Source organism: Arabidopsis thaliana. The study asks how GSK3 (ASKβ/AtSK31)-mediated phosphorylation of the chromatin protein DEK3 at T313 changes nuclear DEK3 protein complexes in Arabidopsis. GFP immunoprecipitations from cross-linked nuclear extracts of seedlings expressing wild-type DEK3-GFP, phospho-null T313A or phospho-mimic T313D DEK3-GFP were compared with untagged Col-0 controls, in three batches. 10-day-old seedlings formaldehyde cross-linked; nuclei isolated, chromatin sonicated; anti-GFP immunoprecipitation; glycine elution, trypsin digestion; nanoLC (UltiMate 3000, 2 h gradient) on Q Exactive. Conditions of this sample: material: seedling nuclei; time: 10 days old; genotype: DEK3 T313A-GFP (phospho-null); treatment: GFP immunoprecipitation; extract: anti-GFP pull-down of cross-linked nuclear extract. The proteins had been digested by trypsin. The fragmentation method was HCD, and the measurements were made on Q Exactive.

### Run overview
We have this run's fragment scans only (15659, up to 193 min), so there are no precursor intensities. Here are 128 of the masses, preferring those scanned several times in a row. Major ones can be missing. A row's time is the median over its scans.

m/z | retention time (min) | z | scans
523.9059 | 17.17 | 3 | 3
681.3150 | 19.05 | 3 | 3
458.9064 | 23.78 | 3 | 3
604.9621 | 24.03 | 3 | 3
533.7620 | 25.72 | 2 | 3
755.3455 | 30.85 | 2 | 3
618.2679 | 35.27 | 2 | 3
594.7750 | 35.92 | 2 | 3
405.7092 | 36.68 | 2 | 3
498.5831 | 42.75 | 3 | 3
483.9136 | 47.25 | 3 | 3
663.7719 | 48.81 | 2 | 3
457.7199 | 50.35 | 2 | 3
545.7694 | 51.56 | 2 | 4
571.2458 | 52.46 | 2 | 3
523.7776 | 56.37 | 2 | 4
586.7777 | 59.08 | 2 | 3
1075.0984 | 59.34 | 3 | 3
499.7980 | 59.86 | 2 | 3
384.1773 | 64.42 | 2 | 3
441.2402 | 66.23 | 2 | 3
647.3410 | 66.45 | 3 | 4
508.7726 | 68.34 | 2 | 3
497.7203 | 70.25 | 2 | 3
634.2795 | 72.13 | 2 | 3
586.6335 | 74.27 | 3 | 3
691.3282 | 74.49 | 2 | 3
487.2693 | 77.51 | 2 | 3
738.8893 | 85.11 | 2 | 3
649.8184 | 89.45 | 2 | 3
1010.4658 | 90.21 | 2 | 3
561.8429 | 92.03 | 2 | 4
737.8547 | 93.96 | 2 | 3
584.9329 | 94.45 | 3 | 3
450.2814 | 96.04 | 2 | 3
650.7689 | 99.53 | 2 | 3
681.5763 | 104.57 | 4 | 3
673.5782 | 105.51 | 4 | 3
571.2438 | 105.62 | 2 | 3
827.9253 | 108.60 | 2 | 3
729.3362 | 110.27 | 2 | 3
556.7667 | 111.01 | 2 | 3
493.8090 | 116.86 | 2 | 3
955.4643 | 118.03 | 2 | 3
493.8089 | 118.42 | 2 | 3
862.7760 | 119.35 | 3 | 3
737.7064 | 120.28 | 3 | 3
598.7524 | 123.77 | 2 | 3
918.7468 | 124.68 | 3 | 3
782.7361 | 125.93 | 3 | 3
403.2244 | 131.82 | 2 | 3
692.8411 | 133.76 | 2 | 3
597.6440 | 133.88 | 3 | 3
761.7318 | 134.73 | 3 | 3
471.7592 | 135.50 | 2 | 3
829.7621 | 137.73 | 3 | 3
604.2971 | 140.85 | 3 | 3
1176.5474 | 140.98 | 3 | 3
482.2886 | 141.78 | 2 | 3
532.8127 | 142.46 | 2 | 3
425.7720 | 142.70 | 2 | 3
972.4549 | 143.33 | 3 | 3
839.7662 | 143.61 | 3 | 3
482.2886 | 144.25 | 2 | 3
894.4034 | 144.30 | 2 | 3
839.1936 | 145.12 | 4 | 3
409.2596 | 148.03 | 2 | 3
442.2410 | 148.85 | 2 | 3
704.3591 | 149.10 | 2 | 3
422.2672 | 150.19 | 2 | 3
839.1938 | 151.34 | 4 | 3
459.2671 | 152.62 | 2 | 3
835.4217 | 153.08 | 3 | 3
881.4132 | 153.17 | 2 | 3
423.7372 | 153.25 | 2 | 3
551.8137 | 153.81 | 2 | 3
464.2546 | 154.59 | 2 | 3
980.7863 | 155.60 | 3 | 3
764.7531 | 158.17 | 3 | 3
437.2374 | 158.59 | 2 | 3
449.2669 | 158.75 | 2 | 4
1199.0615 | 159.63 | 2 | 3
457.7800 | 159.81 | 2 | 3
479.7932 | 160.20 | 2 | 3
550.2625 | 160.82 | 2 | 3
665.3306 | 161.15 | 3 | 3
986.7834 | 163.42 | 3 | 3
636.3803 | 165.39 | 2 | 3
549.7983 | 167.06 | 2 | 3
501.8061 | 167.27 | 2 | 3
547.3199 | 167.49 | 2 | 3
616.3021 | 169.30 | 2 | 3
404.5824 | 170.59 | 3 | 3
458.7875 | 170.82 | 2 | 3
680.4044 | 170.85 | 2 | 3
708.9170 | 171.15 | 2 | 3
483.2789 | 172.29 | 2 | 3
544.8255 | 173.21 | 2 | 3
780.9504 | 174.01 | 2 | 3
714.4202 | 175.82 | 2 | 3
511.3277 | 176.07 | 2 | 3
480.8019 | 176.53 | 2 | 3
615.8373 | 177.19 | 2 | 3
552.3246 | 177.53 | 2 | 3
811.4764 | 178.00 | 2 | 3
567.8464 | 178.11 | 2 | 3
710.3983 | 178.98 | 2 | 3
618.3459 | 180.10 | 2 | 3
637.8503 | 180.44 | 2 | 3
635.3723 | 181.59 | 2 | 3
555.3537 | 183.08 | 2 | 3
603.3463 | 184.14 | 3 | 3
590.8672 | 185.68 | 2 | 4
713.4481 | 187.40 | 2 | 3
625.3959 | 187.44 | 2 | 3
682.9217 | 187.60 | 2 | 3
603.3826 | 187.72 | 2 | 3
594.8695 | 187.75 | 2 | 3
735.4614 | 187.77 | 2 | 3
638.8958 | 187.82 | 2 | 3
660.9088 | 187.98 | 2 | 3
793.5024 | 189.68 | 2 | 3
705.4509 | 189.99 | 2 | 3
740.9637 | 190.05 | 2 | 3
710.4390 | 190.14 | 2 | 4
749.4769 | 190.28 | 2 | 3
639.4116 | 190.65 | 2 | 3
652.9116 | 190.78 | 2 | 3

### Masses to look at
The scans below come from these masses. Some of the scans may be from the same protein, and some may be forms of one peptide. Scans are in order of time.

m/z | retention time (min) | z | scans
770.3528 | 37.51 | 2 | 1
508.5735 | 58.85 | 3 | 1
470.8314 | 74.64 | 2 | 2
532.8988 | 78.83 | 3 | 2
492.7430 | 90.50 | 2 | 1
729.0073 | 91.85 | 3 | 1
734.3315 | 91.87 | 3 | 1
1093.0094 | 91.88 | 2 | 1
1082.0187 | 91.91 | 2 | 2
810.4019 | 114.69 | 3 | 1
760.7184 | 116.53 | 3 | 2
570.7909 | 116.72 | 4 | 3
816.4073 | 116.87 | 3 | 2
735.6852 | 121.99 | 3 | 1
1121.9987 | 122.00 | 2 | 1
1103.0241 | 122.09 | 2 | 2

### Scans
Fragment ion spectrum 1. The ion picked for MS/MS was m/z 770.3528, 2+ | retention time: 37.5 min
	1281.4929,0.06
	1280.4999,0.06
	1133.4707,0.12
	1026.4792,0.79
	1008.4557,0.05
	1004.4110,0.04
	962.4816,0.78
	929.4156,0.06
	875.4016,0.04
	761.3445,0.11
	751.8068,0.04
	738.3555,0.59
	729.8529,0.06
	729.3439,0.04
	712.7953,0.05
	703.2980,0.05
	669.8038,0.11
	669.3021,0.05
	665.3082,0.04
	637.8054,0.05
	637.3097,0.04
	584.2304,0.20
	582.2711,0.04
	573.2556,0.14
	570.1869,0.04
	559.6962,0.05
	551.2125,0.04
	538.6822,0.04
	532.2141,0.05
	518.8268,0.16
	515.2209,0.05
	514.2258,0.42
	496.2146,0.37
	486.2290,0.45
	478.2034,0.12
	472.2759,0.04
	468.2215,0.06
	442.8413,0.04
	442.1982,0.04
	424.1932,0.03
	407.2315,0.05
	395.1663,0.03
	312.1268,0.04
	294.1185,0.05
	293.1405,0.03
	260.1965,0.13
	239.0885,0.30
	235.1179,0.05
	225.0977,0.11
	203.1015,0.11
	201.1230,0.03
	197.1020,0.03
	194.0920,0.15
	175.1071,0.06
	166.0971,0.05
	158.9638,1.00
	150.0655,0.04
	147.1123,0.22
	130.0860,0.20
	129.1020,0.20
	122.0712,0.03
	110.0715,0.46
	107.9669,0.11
Possible peptides:
  TTSSHPTYEEM(+15.99)IK (prob. 99%)
Protein: Histone H1.2 (At2g30620, P26569)
Fragment matches:
Imm-H	110.07
y1-H2O+	129.10
y1-NH3+	130.09
y1+	147.11
a2+	175.11
b2+	203.10
y2+	260.20
int. SSH-H2O	294.12
int. SSH	312.13
y3+	407.23
y4-CH4SO+	472.28
a5+	486.23
b5-H2O+	496.21
b5+	514.23
y9++	582.27
y5+	665.31
y11++	669.30
prec-CH4SO++	738.36
prec-H2O++	761.34
y7+	929.42
y8-CH4SO+	962.48
y8-H2O+	1008.46
y8+	1026.48
b10+	1133.47
b11+	1280.50
b11+ isotope	1281.49

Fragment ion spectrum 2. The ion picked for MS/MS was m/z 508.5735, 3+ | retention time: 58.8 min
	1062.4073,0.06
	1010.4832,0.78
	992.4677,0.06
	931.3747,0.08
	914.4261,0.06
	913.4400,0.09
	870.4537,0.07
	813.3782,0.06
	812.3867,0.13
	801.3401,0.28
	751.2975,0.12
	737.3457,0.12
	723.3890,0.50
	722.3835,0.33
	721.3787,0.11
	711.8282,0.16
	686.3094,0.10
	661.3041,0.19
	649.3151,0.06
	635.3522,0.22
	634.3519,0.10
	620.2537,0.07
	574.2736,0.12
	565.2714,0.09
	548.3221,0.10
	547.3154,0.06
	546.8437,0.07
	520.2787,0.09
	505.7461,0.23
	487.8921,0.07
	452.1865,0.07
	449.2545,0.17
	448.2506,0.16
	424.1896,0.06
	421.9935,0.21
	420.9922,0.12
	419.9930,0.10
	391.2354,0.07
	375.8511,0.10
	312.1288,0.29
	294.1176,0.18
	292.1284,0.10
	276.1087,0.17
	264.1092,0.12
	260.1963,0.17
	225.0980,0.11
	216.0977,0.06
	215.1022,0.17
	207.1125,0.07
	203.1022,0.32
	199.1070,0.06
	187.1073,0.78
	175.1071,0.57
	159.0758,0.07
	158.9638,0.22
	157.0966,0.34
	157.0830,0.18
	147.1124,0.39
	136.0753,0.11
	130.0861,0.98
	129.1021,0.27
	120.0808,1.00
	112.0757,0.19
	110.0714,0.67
Against scan 1, the neutral mass is about 15.99 Da lighter. The peaks in common include that scan's b2+, y1+ and y2+. Shifted by that mass, divided by the ion's charge: scan 1's y3+ to 391.24, y5+ to 649.32, y7+ to 913.44, y8+ to 1010.48, y9++ to 574.27.
Possible peptides:
  TTSSHPTYEEMIK (prob. 99%)
Protein: Histone H1.2 (At2g30620, P26569)
Fragment matches:
Imm-H	110.07
y1-H2O+	129.10
y1-NH3+	130.09
Imm-Y	136.08
y1+	147.11
a2+	175.11
b2+	203.10
y2+	260.20
int. SSH-H2O	294.12
int. SSH	312.13
y3+	391.24
y8++	505.75
y4+	520.28
y9-H2O++	565.27
y9++	574.27
int. PTYEE	620.25
y5+	649.32
y11++	661.30
y12++	711.83
int. PTYEEM	751.30
y6+	812.39
y7+	913.44
y8-H2O+	992.47
y8+	1010.48

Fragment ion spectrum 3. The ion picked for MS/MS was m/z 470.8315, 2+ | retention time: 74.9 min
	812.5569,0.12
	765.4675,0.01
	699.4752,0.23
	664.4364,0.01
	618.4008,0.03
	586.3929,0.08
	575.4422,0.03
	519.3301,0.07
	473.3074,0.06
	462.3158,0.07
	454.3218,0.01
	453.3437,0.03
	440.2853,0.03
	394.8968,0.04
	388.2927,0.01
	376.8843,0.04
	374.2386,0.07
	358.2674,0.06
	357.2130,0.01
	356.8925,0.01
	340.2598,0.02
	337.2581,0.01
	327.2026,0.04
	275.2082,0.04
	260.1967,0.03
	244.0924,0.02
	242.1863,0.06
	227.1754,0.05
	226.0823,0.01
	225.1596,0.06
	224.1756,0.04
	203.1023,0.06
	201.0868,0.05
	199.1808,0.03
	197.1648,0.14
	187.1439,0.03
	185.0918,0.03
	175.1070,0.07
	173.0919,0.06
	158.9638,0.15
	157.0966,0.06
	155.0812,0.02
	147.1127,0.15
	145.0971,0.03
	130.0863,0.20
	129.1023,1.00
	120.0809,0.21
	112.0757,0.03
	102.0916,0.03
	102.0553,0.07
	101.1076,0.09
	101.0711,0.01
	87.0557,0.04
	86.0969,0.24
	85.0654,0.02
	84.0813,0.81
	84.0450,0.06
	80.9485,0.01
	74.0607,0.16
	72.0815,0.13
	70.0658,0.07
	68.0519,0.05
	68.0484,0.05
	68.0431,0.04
Possible peptides:
  KLLLVNLK (prob. 99%)
Protein: Histone H1.2 (At2g30620, P26569)
Fragment matches:
Imm-V	72.08
Imm-K-NH3	84.08
Imm-L/I	86.10
Imm-N	87.06
a1+	101.11
y1-H2O+	129.10
y1-NH3+	130.09
y1+	147.11
b2-H2O+	224.18
b2-NH3+	225.16
b2+	242.19
y2+	260.20
b5-H2O++	275.21
int. LVN	327.20
b3-H2O+	337.26
int. LLL	340.26
y3-NH3+	357.21
y3+	374.24
int. LLVN	440.29
prec-NH3++	462.32
y4+	473.31
y5+	586.39
b6-NH3+	664.44
y6+	699.48
y7+	812.56

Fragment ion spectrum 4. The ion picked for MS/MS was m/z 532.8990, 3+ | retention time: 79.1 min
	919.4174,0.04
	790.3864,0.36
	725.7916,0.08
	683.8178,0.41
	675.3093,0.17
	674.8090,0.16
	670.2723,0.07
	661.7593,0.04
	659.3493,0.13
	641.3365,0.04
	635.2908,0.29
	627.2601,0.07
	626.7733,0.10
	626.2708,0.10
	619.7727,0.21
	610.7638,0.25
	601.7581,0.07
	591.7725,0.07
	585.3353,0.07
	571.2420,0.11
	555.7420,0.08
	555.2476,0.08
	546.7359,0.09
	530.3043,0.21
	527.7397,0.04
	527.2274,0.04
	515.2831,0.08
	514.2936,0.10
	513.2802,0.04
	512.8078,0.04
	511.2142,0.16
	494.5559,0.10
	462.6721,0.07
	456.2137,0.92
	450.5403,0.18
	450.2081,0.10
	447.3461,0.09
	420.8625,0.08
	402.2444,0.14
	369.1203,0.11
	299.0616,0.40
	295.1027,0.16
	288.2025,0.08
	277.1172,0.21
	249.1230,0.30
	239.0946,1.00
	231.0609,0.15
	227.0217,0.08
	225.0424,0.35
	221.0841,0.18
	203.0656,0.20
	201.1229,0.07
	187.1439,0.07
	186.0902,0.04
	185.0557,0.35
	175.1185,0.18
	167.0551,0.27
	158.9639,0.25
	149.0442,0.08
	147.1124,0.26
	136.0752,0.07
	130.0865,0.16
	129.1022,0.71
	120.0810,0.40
Possible peptides:
  DDPSQSANVLGEAQK, carrying a calcium ion in place of two protons (+37.947 Da) at an undetermined site (prob. 40%)
Protein: Immunoglobulin G-binding protein A (spa, P38507, Staphylococcus aureus), a common contaminant, if the peptide is right
Fragment matches:
y1-H2O+	129.10
y1-NH3+	130.09
y1+	147.11
a2+	203.07
b2+	231.06
y13+++	456.21
y14+++	494.56
prec-NH3+++	527.23
y10++	527.74
y11++	591.77
y12-NH3++	626.77
y12++	635.29
y13-H2O++	674.81
y13-NH3++	675.31
y13++	683.82

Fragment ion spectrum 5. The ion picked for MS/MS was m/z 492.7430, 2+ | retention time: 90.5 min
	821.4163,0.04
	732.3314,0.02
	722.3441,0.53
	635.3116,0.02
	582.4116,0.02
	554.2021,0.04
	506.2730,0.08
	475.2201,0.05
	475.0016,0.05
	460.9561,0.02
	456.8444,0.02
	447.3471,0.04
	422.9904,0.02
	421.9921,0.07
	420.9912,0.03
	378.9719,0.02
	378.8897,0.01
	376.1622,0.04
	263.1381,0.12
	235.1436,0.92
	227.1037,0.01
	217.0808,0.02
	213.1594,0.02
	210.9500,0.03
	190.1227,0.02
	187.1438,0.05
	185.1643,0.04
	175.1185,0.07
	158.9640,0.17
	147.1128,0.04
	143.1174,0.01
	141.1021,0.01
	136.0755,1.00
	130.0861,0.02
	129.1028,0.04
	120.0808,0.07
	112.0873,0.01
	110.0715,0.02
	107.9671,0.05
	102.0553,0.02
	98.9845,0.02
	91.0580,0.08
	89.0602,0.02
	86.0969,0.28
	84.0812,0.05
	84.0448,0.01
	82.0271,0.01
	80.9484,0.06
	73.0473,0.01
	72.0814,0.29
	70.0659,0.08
Possible peptides:
  YVSELW(+31.99)R (prob. 90%)
Protein: Large ribosomal subunit protein eL15z (RPL15A, O23515) (or a close relative)
Fragment matches:
Imm-V	72.08
Imm-E-H2O	84.04
Imm-L/I	86.10
Imm-E	102.06
Imm-R-NH3	112.09
Imm-Y	136.08
y1+	175.12
int. SE	217.08
a2+	235.14
b2+	263.14
y2-NH3+	376.16
y3+	506.27
y4+	635.31
y5+	722.34
y6+	821.42

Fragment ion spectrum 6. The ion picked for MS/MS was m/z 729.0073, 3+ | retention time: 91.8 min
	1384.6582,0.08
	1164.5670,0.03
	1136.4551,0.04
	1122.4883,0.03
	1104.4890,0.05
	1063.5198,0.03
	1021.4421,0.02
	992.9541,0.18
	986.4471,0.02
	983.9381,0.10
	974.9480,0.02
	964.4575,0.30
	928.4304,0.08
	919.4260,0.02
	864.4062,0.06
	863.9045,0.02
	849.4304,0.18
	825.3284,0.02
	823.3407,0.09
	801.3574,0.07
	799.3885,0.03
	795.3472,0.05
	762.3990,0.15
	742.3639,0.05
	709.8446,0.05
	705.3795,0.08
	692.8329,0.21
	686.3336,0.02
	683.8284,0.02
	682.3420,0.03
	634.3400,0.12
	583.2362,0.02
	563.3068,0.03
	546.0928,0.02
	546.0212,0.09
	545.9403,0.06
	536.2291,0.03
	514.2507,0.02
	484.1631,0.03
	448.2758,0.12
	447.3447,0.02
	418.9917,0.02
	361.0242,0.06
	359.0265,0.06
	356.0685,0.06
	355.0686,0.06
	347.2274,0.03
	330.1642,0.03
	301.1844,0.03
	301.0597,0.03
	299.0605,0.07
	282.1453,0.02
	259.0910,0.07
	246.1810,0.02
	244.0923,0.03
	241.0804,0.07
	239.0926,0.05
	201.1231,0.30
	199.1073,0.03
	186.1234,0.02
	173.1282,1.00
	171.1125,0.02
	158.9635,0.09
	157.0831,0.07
Possible peptides: unknown

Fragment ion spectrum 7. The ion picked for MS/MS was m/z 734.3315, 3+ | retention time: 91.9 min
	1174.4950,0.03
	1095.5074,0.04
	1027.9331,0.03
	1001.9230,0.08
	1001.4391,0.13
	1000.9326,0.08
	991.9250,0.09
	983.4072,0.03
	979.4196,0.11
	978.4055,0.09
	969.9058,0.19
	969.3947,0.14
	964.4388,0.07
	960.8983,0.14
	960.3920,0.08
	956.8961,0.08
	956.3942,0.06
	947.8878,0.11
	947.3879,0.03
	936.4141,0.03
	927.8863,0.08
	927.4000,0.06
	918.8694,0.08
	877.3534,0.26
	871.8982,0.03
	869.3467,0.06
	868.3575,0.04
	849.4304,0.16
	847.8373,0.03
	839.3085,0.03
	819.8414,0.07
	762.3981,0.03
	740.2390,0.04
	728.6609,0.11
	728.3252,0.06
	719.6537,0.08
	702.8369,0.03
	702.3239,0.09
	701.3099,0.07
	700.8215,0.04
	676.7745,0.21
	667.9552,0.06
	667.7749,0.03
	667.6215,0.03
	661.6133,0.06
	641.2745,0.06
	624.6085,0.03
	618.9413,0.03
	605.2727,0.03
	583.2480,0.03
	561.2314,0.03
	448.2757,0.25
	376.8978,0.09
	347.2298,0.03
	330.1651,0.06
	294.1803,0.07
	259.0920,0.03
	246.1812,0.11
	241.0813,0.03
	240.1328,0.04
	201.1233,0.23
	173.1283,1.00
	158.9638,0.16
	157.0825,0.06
Possible peptides:
  SIEEENVPTTVDSGAADTTVK + a calcium ion in place of two protons (+37.947 Da) (site open) (prob. 90%)
Protein: Histone H1.2 (At2g30620, P26569)
Fragment matches:
a2+	173.13
b2+	201.12
int. EE-H2O	241.08
y2+	246.18
int. EE	259.09
b3+	330.17
y3+	347.23
y4+	448.28
y18+++	624.61
y19+++	667.62
y19+++ isotope	667.96
prec-H2O+++	728.33
prec-NH3+++	728.66
b6+	740.24
y8+	762.40
b7+	839.31
y9+	849.43
y17++	871.90
y18-H2O++	927.40
y18++	936.41
y19-H2O++	991.93
y19++	1000.93
y19++ isotope	1001.44

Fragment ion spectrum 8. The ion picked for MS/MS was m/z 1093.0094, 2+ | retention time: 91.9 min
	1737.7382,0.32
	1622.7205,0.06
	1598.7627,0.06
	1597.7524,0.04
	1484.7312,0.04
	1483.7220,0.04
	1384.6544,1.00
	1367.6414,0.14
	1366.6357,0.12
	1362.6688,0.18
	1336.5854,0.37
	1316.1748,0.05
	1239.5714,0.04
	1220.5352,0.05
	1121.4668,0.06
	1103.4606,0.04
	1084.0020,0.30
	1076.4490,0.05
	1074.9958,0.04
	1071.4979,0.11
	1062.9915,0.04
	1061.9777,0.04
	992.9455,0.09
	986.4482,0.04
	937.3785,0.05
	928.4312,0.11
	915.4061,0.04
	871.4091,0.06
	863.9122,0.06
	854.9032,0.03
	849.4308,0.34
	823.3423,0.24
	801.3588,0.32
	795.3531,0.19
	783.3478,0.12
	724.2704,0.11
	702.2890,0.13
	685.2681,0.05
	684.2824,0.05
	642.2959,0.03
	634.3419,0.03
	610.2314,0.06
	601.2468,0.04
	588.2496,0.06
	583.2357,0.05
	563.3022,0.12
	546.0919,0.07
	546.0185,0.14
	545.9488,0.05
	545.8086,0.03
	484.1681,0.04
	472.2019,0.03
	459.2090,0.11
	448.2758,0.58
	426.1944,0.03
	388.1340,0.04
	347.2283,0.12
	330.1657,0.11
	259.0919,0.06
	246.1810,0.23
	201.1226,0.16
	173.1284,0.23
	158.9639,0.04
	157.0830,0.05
Against scan 7, this peptide measures about 15.97 Da lighter. Recurring here: that scan's b2+, b3+, y2+, y3+, y4+ and y9+. Moved by the same mass, divided by the ion's charge: scan 7's y17++ to 863.91, y18++ to 928.43, y19++ to 992.95.
Possible peptides:
  SIEEENVPTTVDSGAADTTVK and a sodium ion in place of a proton (+21.982 Da), position not fixed by the fragments (prob. 90%)
Protein: Histone H1.2 (At2g30620, P26569)
Fragment matches:
a2+	173.13
b2+	201.12
y2+	246.18
int. EE	259.09
b3+	330.17
y3+	347.23
int. EEE	388.13
y4+	448.28
b4+	459.21
int. EENV	472.20
y5+	563.30
b5+	588.25
y6+	634.34
b6-H2O+	684.28
b6-NH3+	685.27
b6+	702.29
b7-H2O+	783.35
b7+	801.36
y9+	849.43
y17-H2O++	854.90
y17++	863.91
y18++	928.43
y10+	986.45
y19++	992.95
prec-H2O++	1084.00
b12+	1336.59
y14-H2O+	1366.64
y14-NH3+	1367.64
y14+	1384.65
y15+	1483.72
y15+ isotope	1484.73
y16+	1597.75
y16+ isotope	1598.76
b16+	1622.72
b17+	1737.74

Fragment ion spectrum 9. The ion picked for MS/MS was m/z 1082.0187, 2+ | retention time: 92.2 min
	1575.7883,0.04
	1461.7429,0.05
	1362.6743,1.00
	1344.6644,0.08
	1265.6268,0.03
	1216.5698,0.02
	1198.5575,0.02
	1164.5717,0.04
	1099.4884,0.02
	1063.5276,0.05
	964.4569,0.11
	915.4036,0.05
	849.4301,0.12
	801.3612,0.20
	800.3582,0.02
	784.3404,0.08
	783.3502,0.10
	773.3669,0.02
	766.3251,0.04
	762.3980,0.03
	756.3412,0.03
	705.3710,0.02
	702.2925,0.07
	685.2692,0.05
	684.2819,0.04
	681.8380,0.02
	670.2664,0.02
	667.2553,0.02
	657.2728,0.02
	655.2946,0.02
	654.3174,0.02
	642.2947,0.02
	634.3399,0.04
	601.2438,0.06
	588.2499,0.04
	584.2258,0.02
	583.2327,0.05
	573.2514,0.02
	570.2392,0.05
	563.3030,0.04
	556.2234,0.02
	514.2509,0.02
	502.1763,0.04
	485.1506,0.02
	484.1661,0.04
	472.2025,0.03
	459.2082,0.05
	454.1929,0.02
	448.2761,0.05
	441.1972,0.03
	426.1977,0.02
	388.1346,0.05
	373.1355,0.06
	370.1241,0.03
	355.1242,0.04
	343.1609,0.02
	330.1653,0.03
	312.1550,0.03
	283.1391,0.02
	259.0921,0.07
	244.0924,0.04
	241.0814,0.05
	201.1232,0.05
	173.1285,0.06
Against scan 8, this peptide measures about 21.98 Da lighter. Recurring here: scan 8's b4+, b5+, b6+, b7+, y4+, y5+, y6+ and y9+. Moved by the same mass: that scan's y10+ to 964.46, y14+ to 1362.67, y15+ to 1461.74, y16+ to 1575.79.
Possible peptides:
  SIEEENVPTTVDSGAADTTVK (prob. 99%)
Protein: Histone H1.2 (At2g30620, P26569)
Fragment matches:
a2+	173.13
b2+	201.12
int. EE-H2O	241.08
int. EN	244.09
int. EE	259.09
b3-H2O+	312.16
b3+	330.17
int. ENV	343.16
int. EEN-H2O	355.12
int. EEE-H2O	370.12
int. EEN	373.14
int. EEE	388.13
b4-H2O+	441.20
y4+	448.28
b4+	459.21
int. EENV	472.20
int. EEEN	502.18
int. PTTVD	514.25
y5+	563.30
b5-H2O+	570.24
b5+	588.25
y6+	634.34
y14++	681.84
b6-H2O+	684.28
b6-NH3+	685.27
b6+	702.29
y7+	705.37
y8+	762.40
a7+	773.37
b7-H2O+	783.35
b7-NH3+	784.34
b7+	801.36
y9+	849.43
y10+	964.46
y11+	1063.53
y12+	1164.57
y13+	1265.63
y14-H2O+	1344.66
y14+	1362.67
y15+	1461.74
y16+	1575.79

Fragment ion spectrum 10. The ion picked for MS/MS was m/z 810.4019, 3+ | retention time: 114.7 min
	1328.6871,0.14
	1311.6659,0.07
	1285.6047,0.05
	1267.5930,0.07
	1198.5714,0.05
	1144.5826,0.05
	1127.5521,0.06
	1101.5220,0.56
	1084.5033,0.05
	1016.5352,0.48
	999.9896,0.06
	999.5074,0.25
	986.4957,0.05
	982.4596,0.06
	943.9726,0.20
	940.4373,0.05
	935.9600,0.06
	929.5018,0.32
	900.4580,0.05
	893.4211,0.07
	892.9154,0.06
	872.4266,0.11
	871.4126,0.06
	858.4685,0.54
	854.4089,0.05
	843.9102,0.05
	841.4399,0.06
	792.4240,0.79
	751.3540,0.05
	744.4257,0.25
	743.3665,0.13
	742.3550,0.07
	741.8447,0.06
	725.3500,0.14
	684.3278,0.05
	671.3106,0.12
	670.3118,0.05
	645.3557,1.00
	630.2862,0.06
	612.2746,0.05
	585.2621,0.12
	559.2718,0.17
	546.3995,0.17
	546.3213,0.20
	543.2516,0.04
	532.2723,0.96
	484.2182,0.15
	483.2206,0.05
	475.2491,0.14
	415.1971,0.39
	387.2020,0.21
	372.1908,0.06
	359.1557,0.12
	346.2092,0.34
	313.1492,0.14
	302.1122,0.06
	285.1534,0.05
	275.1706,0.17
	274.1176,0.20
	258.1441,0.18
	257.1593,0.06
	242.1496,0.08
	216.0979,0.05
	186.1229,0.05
Possible peptides:
  N(-17.03)GFIQSLKDDPSQSANVLGEAQK (prob. 70%)
Protein: Immunoglobulin G-binding protein A (spa, P38507, Staphylococcus aureus), a common contaminant, if the peptide is right
Fragment matches:
int. QS	216.10
int. IQ	242.15
y2-H2O+	257.16
y2-NH3+	258.14
a3+	274.12
y2+	275.17
int. ANV	285.15
b3+	302.11
int. PSQ	313.15
y3+	346.21
int. KDD	359.16
a4+	387.20
b4+	415.20
y4+	475.25
y5+	532.27
b5+	543.25
int. PSQSAN	585.26
b6-H2O+	612.27
b6+	630.29
y6+	645.36
b7-H2O+	725.35
b14-H2O++	741.84
b7+	743.37
y7+	744.43
y8-NH3+	841.44
y16++	843.91
y8+	858.47
b17++	892.92
b17++ isotope	893.42
y17++	900.46
y9+	929.50
y18++	943.97
b9+	986.50
y10-NH3+	999.51
y10+	1016.54
b10-NH3+	1084.50
b10+	1101.52
y11-NH3+	1127.55
y11+	1144.58
b11+	1198.57
b12-H2O+	1267.59
b12+	1285.60
y13-NH3+	1311.67
y13+	1328.69

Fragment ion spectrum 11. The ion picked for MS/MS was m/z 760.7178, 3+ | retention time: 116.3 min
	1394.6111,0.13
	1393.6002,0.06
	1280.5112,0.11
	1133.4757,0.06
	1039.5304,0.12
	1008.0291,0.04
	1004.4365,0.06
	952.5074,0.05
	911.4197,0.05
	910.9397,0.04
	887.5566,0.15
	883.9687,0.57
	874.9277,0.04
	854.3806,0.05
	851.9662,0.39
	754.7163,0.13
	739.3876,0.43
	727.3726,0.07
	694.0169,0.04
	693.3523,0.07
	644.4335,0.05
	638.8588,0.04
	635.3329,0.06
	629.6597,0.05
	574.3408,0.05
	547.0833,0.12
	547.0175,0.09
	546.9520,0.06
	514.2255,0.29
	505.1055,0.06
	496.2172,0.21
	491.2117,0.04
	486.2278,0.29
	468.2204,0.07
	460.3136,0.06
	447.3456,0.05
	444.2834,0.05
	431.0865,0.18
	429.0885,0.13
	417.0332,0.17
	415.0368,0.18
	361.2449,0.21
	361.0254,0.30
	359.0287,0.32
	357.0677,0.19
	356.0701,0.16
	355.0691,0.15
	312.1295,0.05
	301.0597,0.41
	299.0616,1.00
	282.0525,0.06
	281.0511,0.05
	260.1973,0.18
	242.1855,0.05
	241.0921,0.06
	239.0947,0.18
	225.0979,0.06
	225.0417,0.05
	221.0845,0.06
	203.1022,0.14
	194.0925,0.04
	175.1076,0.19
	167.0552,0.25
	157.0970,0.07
Compared with scan 1, this peptide measures about 740.44 Da heavier. Shared peaks include that scan's b2+, b5+, b10+, b11+ and y2+. Shifted by that mass, divided by the ion's charge: that scan's y1+ to 887.56 (y8+ here), y9++ to 952.51 (y16++ here), y11++ to 1039.53 (y18++ here).
Possible peptides:
  TTSSHPTYEEM(+15.99)IKDAIVTLK (prob. 99%)
Protein: Histone H1.2 (At2g30620, P26569)
Fragment matches:
a2+	175.11
b2+	203.10
y2-H2O+	242.19
y2+	260.20
int. SSH	312.13
y3+	361.24
y8++	444.28
y4+	460.31
a5+	486.23
int. PTYE	491.21
b5-H2O+	496.22
b5+	514.23
y10++	574.34
y11++	638.86
y6+	644.43
y18+++	693.35
prec-CH4SO+++	739.39
prec-H2O+++	754.72
y15-CH4SO++	851.97
b15++	854.38
y15++	883.97
y8+	887.56
y16++	952.51
b9+	1004.44
y18++	1039.53
b10+	1133.48
b11+	1280.51
b12+	1393.60

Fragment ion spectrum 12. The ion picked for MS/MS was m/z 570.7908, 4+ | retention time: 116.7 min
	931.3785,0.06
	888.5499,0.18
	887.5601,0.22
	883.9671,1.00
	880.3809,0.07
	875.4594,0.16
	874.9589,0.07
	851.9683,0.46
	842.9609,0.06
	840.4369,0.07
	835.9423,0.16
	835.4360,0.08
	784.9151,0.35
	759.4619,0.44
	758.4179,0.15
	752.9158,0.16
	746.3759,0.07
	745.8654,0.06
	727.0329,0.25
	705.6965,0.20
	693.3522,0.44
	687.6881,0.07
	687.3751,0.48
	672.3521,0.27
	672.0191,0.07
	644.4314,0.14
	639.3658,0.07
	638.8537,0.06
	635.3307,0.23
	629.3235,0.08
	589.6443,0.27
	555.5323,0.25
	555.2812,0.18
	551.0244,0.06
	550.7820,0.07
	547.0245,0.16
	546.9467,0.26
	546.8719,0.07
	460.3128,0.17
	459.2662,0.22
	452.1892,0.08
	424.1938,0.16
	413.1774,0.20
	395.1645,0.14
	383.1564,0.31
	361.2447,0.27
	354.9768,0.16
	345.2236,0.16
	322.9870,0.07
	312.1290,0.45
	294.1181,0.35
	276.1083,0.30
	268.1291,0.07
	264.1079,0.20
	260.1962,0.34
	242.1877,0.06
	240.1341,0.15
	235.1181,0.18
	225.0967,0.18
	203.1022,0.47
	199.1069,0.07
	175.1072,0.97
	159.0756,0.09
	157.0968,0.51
Same neutral mass as scan 11, in a different charge state and at about the same time. Recurring here: that scan's y2+, y3+, y4+, y6+, y8+, y11++, y15++ and y18+++.
Possible peptides:
  TTSSHPTYEEM(+15.99)IKDAIVTLK (prob. 99%)
Protein: Histone H1.2 (At2g30620, P26569)
Fragment matches:
a2+	175.11
int. PT	199.11
b2+	203.10
int. SH	225.10
int. HP	235.12
y2-H2O+	242.19
y2+	260.20
int. SSH-H2O	294.12
int. SSH	312.13
y3+	361.24
int. TSSH	413.18
y4+	460.31
y15+++	589.64
y16+++	635.33
y11++	638.85
y6+	644.43
y18+++	693.35
y19+++	727.03
y13-CH4SO++	752.92
y7+	759.46
y13++	784.92
y14++	835.44
y14++ isotope	835.94
y15-CH4SO++	851.97
y15-H2O++	874.96
y15-NH3++	875.46
y15++	883.97
y8+	887.56

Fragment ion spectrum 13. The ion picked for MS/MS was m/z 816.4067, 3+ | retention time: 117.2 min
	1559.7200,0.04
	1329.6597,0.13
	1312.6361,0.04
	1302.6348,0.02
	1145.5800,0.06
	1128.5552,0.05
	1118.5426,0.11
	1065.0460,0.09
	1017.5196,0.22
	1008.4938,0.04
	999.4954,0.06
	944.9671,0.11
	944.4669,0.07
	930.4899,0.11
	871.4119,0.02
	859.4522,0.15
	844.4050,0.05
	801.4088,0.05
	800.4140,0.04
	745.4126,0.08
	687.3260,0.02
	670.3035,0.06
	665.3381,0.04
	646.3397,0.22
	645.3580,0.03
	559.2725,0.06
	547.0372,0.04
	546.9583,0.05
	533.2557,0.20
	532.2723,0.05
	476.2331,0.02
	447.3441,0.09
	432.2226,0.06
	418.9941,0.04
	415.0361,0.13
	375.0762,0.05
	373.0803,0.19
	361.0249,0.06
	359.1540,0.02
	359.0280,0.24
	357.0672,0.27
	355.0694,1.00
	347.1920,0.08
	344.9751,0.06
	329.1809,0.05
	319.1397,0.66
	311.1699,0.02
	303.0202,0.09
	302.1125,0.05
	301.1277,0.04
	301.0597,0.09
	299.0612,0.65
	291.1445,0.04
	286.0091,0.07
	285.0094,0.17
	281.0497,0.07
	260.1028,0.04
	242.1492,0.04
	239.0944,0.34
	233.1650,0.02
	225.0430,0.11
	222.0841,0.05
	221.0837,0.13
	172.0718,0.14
Possible peptides:
  NGFIQSLKDDPSQSANVLGEAQ(+0.98)K (prob. 98%)
Protein: Immunoglobulin G-binding protein A (spa, P38507, Staphylococcus aureus), a common contaminant
Fragment matches:
b2+	172.07
a3+	291.14
b3-H2O+	301.13
b3-NH3+	302.11
b3+	319.14
y3-H2O+	329.18
y3+	347.19
int. KDD	359.15
b4+	432.22
y4+	476.23
y5+	533.26
y6+	646.34
y13++	665.34
y7+	745.41
y16++	844.41
y8+	859.45
y9+	930.49
y18++	944.47
y18++ isotope	944.97
y10-H2O+	999.50
y19++	1008.49
y10+	1017.52
y20++	1065.05
b10+	1118.54
y11-NH3+	1128.56
y11+	1145.58
b12+	1302.63
y13-NH3+	1312.64
y13+	1329.66
y15+	1559.72

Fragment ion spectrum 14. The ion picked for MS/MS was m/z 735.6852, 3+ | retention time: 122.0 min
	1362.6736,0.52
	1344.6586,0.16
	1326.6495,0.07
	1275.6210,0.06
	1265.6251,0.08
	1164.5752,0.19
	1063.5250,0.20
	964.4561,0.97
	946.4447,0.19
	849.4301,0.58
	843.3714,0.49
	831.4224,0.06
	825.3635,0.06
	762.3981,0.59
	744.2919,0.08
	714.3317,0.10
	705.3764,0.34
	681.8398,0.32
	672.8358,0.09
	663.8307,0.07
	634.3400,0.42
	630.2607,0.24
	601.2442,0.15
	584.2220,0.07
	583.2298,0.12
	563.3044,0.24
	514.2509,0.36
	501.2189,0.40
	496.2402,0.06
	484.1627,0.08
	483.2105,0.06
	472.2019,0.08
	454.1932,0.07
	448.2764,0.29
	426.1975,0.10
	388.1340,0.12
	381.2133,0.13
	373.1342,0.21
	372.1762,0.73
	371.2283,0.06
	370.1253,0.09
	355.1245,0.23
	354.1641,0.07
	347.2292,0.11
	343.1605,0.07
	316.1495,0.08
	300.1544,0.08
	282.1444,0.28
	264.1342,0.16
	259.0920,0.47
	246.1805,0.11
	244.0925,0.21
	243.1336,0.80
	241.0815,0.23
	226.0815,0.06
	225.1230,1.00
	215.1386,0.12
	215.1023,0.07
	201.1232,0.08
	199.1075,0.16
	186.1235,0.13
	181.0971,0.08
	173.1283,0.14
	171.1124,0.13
Compared with scan 9, the neutral mass is about 42.01 Da heavier. Shared peaks include that scan's y8+, y9+, y10+, y11+, y12+, y13+, y14+ and y14++. Shifted by that mass: scan 9's b2+ to 243.13, b3+ to 372.18, b4+ to 501.22, b5+ to 630.26, b7+ to 843.37.
Possible peptides:
  (+42.01)-SIEEENVPTTVDSGAADTTVK (prob. 99%)
Protein: Histone H1.2 (At2g30620, P26569)
Fragment matches:
int. PT-CO	171.11
int. TV-CO	173.13
int. PT-H2O	181.10
int. PT	199.11
int. TV	201.12
int. VD	215.10
a2+	215.14
b2-H2O+	225.12
int. EN-H2O	226.08
int. EE-H2O	241.08
b2+	243.13
int. EN	244.09
y2+	246.18
int. EE	259.09
int. PTT-H2O	282.14
int. PTT	300.15
int. TVD	316.15
int. ENV	343.16
y3+	347.23
b3-H2O+	354.16
int. EEN-H2O	355.12
int. EEE-H2O	370.13
b3+	372.18
int. EEN	373.13
int. EEE	388.13
y4+	448.28
int. EENV	472.20
b4-H2O+	483.21
b4+	501.22
int. PTTVD	514.25
y5+	563.30
b5+	630.26
y6+	634.34
y14-H2O++	672.84
y14++	681.84
y7+	705.38
y8+	762.40
b7-H2O+	825.36
y9-H2O+	831.42
b7+	843.37
y9+	849.43
y10-H2O+	946.44
y10+	964.46
y11+	1063.53
y12+	1164.58
y13+	1265.63
y14-H2O+	1344.66
y14+	1362.67

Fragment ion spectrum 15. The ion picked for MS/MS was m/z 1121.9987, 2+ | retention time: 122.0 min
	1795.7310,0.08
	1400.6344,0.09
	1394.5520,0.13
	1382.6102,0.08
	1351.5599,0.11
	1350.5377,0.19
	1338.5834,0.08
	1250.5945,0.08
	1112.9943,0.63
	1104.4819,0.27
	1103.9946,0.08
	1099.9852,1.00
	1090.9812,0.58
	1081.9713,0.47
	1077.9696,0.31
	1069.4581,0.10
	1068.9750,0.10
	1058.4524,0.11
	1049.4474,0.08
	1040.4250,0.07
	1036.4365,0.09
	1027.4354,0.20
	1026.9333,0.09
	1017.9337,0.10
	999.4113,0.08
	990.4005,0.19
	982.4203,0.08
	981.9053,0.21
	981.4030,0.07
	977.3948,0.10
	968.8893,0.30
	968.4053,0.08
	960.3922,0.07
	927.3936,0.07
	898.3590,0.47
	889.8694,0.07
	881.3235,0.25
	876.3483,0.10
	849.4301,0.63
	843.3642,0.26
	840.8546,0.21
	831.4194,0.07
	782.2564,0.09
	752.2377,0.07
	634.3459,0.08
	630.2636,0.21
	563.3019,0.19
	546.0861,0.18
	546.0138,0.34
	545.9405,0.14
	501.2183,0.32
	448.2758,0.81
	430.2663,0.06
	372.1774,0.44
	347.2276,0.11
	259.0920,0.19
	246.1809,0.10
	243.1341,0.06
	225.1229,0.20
Against scan 9, this peptide measures about 79.96 Da heavier. Shared peaks include scan 9's y4+, y5+, y6+ and y9+. Shifted by that mass: that scan's b6+ to 782.26, b7+ to 881.32.
Possible peptides:
  S(+79.97)IEEENVPTTVDSGAADTTVK (prob. 85%)
Protein: Histone H1.2 (At2g30620, P26569)
Fragment matches:
y2+	246.18
y3+	347.23
int. IEE	372.18
y4-H2O+	430.27
y4+	448.28
int. IEEE	501.22
y5+	563.30
y6+	634.35
b6+	782.26
y9-H2O+	831.42
y9+	849.43
b7+	881.32
prec-H2O++	1112.99
b12+	1394.55
b17+	1795.73

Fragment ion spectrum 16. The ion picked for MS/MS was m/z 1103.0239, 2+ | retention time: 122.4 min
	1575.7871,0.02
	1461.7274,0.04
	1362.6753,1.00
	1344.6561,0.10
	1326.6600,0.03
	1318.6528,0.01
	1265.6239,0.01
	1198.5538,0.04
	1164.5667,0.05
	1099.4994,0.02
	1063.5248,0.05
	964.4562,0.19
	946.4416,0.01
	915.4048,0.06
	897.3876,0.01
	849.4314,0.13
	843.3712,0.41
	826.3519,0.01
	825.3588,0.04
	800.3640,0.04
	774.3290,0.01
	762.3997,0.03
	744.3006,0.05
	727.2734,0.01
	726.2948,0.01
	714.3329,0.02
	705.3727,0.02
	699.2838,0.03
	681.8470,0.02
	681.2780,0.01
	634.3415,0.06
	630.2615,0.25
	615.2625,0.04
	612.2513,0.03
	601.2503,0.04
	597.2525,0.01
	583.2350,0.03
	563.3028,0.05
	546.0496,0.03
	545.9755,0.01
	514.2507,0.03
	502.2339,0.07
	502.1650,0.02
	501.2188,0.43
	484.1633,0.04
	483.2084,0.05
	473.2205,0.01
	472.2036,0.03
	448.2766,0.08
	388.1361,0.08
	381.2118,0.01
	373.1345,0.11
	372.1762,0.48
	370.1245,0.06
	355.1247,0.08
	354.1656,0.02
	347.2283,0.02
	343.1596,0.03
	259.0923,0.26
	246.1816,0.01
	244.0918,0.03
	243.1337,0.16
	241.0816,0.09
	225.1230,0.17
Same neutral mass as scan 14, in a different charge state and at about the same time. Shared peaks include scan 14's y8+, y9+, y10+, y11+, y12+, y13+, y14+ and y14++.
Possible peptides:
  (+42.01)-SIEEENVPTTVDSGAADTTVK (prob. 99%)
Protein: Histone H1.2 (At2g30620, P26569)
Fragment matches:
b2-H2O+	225.12
int. EE-H2O	241.08
b2+	243.13
int. EN	244.09
y2+	246.18
int. EE	259.09
int. ENV	343.16
y3+	347.23
b3-H2O+	354.17
int. EEN-H2O	355.12
int. EEE-H2O	370.12
b3+	372.18
int. EEN	373.13
int. EEE	388.14
y4+	448.28
int. EENV	472.20
a4+	473.22
b4-H2O+	483.21
b4+	501.22
int. PTTVD	514.25
y5+	563.30
b5-H2O+	612.25
b5+	630.26
y6+	634.34
y14++	681.85
y7+	705.37
b6-H2O+	726.29
b6-NH3+	727.27
b6+	744.30
y8+	762.40
b7-H2O+	825.36
b7-NH3+	826.35
b7+	843.37
y9+	849.43
y10-H2O+	946.44
y10+	964.46
y11+	1063.52
y12+	1164.57
y13+	1265.62
y14-H2O+	1344.66
y14+	1362.68
y16+	1575.79

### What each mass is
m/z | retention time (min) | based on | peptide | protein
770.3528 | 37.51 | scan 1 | TTSSHPTYEEM(+15.99)IK | At2g30620
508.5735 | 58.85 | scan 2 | TTSSHPTYEEMIK | At2g30620
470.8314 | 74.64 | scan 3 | KLLLVNLK | At2g30620
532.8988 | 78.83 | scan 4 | DDPSQSANVLGEAQK + a calcium ion in place of two protons (+37.947 Da) (site open) (only a guess) | spa of Staphylococcus aureus, a contaminant, if the peptide is right
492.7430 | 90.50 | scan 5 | YVSELW(+31.99)R | RPL15A (or a close relative)
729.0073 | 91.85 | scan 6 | not assigned | -
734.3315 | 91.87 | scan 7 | SIEEENVPTTVDSGAADTTVK plus a calcium ion in place of two protons (+37.947 Da), site not determined | At2g30620
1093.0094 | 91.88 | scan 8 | SIEEENVPTTVDSGAADTTVK plus a sodium ion in place of a proton (+21.982 Da), site not determined | At2g30620
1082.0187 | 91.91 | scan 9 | SIEEENVPTTVDSGAADTTVK | At2g30620
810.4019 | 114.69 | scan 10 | N(-17.03)GFIQSLKDDPSQSANVLGEAQK (uncertain) | spa of Staphylococcus aureus, a contaminant, if the peptide is right
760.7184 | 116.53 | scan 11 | TTSSHPTYEEM(+15.99)IKDAIVTLK | At2g30620
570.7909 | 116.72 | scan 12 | TTSSHPTYEEM(+15.99)IKDAIVTLK | At2g30620
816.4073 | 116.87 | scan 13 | NGFIQSLKDDPSQSANVLGEAQ(+0.98)K | spa of Staphylococcus aureus, a contaminant
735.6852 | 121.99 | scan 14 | (+42.01)-SIEEENVPTTVDSGAADTTVK | At2g30620
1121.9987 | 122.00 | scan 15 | S(+79.97)IEEENVPTTVDSGAADTTVK | At2g30620
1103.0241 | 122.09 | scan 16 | (+42.01)-SIEEENVPTTVDSGAADTTVK | At2g30620

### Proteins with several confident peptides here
- Scans 1, 2, 3, 7, 8, 9, 11, 12, 14, 15 and 16: 4 peptides of Histone H1.2 (At2g30620, P26569). These scans cover residues 2-22, 58-77 and 104-111 of its 273 residues.